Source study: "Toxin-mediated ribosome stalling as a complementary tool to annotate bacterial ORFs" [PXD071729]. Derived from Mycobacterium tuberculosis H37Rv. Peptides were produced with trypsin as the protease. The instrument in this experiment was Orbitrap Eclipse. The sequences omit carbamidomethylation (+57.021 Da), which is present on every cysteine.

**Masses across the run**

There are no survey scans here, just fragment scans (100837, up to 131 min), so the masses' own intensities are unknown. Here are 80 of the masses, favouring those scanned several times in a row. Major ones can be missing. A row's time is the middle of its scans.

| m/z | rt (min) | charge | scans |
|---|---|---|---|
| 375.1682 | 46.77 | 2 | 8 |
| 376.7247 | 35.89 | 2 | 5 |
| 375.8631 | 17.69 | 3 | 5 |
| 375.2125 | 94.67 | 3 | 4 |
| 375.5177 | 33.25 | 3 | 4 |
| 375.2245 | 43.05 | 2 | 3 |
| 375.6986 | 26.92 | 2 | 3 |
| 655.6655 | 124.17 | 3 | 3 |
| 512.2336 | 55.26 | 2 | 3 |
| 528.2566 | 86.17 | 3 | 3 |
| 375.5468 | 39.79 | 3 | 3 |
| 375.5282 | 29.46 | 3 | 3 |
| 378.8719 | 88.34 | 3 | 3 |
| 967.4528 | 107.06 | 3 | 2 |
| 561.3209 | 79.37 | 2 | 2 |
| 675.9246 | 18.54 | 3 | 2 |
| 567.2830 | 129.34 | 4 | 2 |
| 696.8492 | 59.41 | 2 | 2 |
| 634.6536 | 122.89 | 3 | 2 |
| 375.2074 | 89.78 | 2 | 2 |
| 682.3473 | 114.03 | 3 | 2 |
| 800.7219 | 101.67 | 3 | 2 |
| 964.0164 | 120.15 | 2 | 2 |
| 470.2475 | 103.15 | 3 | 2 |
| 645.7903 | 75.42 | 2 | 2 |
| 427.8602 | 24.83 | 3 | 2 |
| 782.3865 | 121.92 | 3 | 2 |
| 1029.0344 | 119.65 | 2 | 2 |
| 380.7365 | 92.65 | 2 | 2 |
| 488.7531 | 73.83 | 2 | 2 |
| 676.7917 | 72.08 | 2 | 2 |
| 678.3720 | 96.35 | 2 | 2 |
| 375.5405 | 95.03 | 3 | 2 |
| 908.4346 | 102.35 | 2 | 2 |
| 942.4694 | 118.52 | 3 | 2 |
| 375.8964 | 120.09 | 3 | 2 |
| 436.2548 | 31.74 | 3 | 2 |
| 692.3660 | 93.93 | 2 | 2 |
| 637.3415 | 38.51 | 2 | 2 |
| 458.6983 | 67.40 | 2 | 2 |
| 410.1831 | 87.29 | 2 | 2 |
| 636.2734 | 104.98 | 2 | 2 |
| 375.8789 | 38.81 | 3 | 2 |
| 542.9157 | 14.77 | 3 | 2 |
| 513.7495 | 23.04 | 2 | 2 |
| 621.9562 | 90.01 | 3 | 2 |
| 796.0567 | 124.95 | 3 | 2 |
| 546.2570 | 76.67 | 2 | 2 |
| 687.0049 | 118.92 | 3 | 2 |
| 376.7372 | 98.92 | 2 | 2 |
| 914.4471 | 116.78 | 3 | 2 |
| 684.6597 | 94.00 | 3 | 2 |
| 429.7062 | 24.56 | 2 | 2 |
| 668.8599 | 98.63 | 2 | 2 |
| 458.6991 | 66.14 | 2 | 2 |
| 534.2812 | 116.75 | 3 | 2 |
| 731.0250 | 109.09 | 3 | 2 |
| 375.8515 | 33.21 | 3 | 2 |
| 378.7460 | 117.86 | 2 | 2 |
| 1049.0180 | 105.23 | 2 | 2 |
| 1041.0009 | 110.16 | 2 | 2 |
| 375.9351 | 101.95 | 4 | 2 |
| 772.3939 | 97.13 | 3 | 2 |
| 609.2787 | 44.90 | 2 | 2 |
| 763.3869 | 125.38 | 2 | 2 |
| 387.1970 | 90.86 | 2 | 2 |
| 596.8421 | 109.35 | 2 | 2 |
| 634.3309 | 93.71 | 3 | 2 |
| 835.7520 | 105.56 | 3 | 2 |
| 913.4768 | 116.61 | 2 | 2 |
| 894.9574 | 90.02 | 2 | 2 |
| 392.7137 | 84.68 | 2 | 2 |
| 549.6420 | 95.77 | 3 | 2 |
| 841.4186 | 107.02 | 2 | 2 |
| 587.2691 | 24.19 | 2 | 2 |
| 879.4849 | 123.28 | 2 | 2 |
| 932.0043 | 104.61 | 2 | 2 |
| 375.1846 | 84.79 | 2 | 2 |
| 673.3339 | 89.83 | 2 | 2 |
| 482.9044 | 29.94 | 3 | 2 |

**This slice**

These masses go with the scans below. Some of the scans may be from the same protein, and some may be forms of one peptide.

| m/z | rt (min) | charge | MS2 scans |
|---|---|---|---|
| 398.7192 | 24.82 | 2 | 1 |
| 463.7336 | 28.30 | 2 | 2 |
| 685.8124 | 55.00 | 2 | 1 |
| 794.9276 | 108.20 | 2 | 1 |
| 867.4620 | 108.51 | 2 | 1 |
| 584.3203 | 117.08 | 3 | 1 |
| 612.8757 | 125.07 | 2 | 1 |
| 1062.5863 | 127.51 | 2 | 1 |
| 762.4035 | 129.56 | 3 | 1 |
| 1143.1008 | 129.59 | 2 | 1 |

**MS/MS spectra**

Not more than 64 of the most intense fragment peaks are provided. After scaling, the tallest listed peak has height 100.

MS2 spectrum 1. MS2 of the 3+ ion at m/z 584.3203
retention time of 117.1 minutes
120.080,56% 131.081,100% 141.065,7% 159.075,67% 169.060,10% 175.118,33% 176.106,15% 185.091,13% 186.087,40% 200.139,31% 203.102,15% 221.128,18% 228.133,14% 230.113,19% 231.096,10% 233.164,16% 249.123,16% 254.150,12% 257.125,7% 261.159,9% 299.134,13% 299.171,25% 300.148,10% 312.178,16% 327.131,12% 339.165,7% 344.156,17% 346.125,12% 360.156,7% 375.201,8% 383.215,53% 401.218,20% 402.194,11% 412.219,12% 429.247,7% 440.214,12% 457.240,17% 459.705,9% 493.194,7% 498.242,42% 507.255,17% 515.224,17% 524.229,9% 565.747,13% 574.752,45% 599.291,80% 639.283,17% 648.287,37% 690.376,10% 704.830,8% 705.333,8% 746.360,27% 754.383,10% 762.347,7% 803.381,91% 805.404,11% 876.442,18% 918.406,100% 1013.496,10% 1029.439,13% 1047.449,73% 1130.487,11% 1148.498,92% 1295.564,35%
Candidate: QLNAVVIHADSSLEVR
Match confidence: 0.90
Fragment annotation:
175.12	y1
690.38	y6
805.40	y7
876.44	y8
1013.50	y9
507.26	y9²⁺
498.24	y9-H2O²⁺
339.17	b3-NH3
429.25	b8-H2O²⁺
Probably co-isolated: SAANLFTEDGFTDAHR/3 at m/z 584.61, with b2 159.08, b3 230.11, y2 312.18, b4 344.16, y3 383.22, b5 457.24, y5 599.29, y6 746.36, y7 803.38, y8 918.41, y9 1047.45, y10 1148.50, y11 1295.56

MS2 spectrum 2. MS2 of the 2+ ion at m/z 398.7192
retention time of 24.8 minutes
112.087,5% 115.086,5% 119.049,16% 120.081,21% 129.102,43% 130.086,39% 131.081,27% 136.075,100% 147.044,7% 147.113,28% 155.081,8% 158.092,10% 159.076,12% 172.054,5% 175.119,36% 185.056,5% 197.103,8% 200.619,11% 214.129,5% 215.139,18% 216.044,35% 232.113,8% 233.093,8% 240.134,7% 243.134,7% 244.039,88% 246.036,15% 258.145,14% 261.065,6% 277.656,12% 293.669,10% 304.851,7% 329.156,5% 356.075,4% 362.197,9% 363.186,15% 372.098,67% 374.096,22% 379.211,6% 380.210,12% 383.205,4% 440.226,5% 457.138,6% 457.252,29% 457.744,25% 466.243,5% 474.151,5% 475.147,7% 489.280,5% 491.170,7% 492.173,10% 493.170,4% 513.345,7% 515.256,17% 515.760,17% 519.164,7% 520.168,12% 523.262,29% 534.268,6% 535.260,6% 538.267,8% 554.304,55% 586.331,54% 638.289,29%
Candidate: IEPGPGAR
Match confidence: 0.98
Fragment annotation:
175.12	y1
200.62	y4²⁺
457.25	y5
554.30	y6
277.66	y6²⁺
243.13	b2
158.09	y1-NH3
383.21	y4-NH3
440.23	y5-NH3
215.14	a2
112.09	R-NH3 immonium
Probably co-isolated: SADGSFGR/2 at m/z 398.68, with b2 159.08, y3 379.21, y4 466.24, y5 523.26, y6 638.29

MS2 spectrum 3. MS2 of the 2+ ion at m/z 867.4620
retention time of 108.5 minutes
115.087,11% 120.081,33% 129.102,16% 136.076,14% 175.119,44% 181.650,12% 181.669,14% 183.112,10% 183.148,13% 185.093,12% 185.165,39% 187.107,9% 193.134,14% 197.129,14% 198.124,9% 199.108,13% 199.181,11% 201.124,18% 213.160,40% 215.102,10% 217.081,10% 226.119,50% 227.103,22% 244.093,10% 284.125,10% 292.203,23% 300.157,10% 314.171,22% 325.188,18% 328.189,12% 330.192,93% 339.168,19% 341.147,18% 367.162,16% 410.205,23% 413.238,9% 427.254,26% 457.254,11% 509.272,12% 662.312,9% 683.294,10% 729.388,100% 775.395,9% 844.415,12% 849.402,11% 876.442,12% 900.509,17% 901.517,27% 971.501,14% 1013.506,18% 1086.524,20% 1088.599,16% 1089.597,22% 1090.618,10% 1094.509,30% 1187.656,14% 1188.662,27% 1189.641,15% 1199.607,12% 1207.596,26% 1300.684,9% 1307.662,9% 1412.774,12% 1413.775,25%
Candidate: LVVDVLSYDPETVQR picked at isotope +1
Match confidence: 0.90
Fragment annotation:
175.12	y1
729.39	y6
844.42	y7
1094.51	y9
1207.60	y10
213.16	b2
427.25	b4
185.17	a2
314.17	VVD internal
328.19	DVL internal
413.24	VVDV internal
136.08	Y immonium

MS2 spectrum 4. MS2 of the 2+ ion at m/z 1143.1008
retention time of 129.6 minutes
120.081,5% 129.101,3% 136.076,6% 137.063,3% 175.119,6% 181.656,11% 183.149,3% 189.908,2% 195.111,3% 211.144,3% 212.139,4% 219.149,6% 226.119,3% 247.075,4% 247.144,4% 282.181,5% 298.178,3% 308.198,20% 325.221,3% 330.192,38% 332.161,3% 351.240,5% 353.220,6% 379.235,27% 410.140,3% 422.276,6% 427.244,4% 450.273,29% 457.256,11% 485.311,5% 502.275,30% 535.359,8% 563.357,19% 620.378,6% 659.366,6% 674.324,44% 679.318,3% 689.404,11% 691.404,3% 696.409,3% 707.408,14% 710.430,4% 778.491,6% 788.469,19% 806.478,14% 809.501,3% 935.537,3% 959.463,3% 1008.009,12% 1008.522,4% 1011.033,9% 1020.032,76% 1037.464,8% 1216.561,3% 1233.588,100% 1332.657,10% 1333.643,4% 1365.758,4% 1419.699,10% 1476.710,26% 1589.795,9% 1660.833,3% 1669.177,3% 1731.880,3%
Candidate: FVPPLAALGSVPVTFDGDQQAR
Match confidence: 0.99
Fragment annotation:
175.12	y1
502.28	y4
674.32	y6
1037.46	y9
1233.59	y11
1332.66	y12
1419.70	y13
1476.71	y14
1589.80	y15
1660.83	y16
1731.88	y17
1020.03	y20²⁺
247.14	b2
696.41	b7
809.50	b8
1216.56	y11-NH3
1011.03	y20-H2O²⁺
935.54	b10-H2O
219.15	a2
183.15	PL-CO internal
195.11	PP internal
211.14	PL internal
282.18	PLA internal
298.18	PVT internal
308.20	PPL internal
353.22	PLAA internal
379.24	PPLA internal
450.27	PPLAA internal
563.36	PPLAAL internal
120.08	F immonium

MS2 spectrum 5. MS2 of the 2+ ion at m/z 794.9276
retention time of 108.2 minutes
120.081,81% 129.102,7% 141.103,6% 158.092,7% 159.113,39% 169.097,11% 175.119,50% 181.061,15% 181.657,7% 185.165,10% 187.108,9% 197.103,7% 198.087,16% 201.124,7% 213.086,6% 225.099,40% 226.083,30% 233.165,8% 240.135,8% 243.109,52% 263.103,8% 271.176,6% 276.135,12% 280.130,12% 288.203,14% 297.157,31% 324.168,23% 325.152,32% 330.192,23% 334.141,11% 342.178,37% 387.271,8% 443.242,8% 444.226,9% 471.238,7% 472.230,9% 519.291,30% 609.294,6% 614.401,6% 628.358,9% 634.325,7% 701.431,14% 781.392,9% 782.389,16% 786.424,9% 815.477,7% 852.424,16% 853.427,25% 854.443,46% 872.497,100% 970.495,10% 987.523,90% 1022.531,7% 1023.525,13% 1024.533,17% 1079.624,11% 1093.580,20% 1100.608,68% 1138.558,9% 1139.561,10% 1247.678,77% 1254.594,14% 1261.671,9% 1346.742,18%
Candidate: QNVFLDGNSNLVLR
Match confidence: 0.99
Fragment annotation:
175.12	y1
288.20	y2
387.27	y3
614.40	y5
701.43	y6
815.48	y7
872.50	y8
987.52	y9
1100.61	y10
1247.68	y11
1346.74	y12
243.11	b2
342.18	b3
158.09	y1-NH3
271.18	y2-NH3
970.50	y9-NH3
225.10	b2-H2O
226.08	b2-NH3
324.17	b3-H2O
325.15	b3-NH3
471.24	b4-H2O
120.08	F immonium

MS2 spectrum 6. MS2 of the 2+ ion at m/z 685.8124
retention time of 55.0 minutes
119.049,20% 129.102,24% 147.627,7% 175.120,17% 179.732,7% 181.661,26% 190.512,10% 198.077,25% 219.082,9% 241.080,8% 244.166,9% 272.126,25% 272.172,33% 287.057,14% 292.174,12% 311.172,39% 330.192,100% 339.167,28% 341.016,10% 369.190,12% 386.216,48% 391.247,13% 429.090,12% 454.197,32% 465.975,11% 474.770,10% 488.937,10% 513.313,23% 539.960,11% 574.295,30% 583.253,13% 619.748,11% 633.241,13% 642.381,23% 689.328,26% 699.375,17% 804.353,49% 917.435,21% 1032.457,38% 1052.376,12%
Candidate: (pyro)-QAGVDIDDSTPNR
Match confidence: 0.99
Fragment annotation:
175.12	y1
386.22	y3
574.30	y5
689.33	y6
804.35	y7
917.44	y8
1032.46	y9
339.17	b4
454.20	b5
369.19	y3-NH3
311.17	a4
272.13	GVD internal

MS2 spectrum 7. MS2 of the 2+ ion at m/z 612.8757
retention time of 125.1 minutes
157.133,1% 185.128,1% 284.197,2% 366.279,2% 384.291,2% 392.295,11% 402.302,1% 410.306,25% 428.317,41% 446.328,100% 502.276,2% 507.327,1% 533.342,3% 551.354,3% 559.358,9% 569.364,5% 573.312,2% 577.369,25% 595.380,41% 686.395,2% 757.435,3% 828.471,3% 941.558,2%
Candidate: ALVLAALAAAQGR
Match confidence: 0.90
Fragment annotation:
502.28	y5
573.31	y6
686.40	y7
757.44	y8
828.47	y9
941.56	y10
185.13	b2
284.20	b3
157.13	a2

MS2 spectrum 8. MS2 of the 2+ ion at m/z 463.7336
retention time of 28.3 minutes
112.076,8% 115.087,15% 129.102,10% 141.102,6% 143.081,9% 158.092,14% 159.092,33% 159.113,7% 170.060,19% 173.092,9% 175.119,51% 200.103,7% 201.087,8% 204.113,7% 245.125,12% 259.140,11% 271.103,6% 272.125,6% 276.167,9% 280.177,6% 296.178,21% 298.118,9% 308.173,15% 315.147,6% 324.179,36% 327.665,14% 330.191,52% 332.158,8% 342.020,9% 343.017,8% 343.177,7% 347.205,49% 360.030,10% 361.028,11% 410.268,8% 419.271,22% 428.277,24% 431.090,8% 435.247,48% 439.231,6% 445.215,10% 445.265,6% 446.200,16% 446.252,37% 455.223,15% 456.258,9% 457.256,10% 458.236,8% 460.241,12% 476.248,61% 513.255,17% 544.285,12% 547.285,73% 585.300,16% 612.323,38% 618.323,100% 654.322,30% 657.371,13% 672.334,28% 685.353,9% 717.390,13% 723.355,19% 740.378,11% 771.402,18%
Candidate: WQVSNHR
Match confidence: 0.99
Fragment annotation:
175.12	y1
513.26	y4
612.32	y5
740.38	y6
315.15	b2
158.09	y1-NH3
723.36	y6-NH3
298.12	b2-NH3
455.22	precursor-NH3²⁺
159.09	W immonium
Probably co-isolated: KQAQESVAAEATR/3 at m/z 463.58, with y2 276.17, y3 347.21, b4 456.26, y4 476.25, y5 547.29, b5 585.30, y6 618.32, b6 672.33, y7 717.39, b7 771.40

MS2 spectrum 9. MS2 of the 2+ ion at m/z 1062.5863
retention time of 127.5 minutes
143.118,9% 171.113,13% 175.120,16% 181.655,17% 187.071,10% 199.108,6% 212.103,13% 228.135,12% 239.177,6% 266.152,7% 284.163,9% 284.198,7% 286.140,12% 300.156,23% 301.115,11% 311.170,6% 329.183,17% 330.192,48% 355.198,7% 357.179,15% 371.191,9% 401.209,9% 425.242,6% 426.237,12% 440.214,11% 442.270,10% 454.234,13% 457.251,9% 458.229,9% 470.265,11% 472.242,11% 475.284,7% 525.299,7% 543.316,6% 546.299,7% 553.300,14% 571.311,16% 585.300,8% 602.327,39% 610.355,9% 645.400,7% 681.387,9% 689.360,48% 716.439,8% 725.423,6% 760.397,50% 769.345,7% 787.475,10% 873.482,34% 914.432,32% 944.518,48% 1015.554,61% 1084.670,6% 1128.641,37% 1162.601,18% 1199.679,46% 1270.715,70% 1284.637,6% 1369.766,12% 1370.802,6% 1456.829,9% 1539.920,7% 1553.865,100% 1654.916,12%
Candidate: AVGELTPSVAALAALASPGSVSR
Match confidence: 0.99
Fragment annotation:
175.12	y1
602.33	y6
689.36	y7
760.40	y8
873.48	y9
944.52	y10
1015.55	y11
1128.64	y12
1199.68	y13
1270.72	y14
1456.83	y16
1553.87	y17
1654.92	y18
171.11	b2
228.14	b3
357.18	b4
470.27	b5
571.31	b6
585.30	y6-NH3
553.30	b6-H2O
143.12	a2
329.18	a4
442.27	a5
543.32	a6
187.07	GE internal
199.11	TP internal
266.15	PSV-H2O internal
284.16	PSV internal
286.14	VGE internal
300.16	GEL internal
355.20	PSVA internal
426.24	PSVAA internal

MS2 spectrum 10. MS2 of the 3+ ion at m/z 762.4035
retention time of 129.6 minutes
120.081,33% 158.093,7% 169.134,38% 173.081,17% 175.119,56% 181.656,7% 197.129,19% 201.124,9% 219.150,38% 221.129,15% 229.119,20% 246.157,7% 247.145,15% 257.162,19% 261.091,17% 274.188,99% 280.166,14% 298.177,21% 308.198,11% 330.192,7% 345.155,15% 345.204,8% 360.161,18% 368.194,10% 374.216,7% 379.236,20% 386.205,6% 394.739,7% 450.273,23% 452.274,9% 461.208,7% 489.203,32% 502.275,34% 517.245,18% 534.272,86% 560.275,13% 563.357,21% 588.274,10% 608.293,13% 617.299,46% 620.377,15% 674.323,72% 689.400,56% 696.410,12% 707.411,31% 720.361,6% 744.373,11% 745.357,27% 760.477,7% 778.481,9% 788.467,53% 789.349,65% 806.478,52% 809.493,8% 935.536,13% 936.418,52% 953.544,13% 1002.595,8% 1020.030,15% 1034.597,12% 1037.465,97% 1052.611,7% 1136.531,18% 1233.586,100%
The same neutral mass as scan 4, at another charge and at about the same time. Recurring here: scan 4's b7, b8, y1, y4, y6, y9, y11 and y20²⁺.
Candidate: FVPPLAALGSVPVTFDGDQQAR
Match confidence: 0.99
Fragment annotation:
175.12	y1
246.16	y2
374.22	y3
502.28	y4
617.30	y5
674.32	y6
789.35	y7
936.42	y8
1037.47	y9
1136.53	y10
1233.59	y11
1020.03	y20²⁺
247.15	b2
696.41	b7
809.49	b8
953.54	b10
1052.61	b11
158.09	y1-NH3
608.29	y11-H2O²⁺
935.54	b10-H2O
1034.60	b11-H2O
219.15	a2
169.13	VP-CO internal
197.13	VP internal
201.12	VT internal
280.17	PVT-H2O internal
298.18	PVT internal
308.20	PPL internal
379.24	PPLA internal
450.27	PPLAA internal
560.28	PVTFD internal
563.36	PPLAAL internal
120.08	F immonium

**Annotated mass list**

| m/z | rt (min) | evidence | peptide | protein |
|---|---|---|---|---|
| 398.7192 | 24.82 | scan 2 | IEPGPGAR | aroA |
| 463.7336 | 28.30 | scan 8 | WQVSNHR | Possible beta-1,3-glucanase (O07242) |
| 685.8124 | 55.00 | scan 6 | (pyro)-QAGVDIDDSTPNR | aroA |
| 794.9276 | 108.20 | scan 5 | QNVFLDGNSNLVLR | Possible beta-1,3-glucanase (O07242) |
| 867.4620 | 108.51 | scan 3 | LVVDVLSYDPETVQR picked at isotope +1 | Probable conserved Mce associated transmembrane protein (O07420) |
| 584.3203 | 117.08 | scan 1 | QLNAVVIHADSSLEVR | aroA |
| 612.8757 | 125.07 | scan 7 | ALVLAALAAAQGR | aroA |
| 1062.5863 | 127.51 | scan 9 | AVGELTPSVAALAALASPGSVSR | aroA |
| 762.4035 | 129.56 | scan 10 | FVPPLAALGSVPVTFDGDQQAR | aroA |
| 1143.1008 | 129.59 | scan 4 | FVPPLAALGSVPVTFDGDQQAR | aroA |

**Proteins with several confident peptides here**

- Scans 1, 2, 4, 6, 7, 9 and 10: 6 peptides of 3-phosphoshikimate 1-carboxyvinyltransferase (aroA, P9WPY5). These scans cover residues 29-41, 82-89, 101-122, 209-221, 279-294 and 308-330 of its 450 residues.
- Scans 5 and 8: 2 peptides of Possible beta-1,3-glucanase (Rv0315, O07242). These scans cover residues 75-81 and 104-117 of its 294 residues.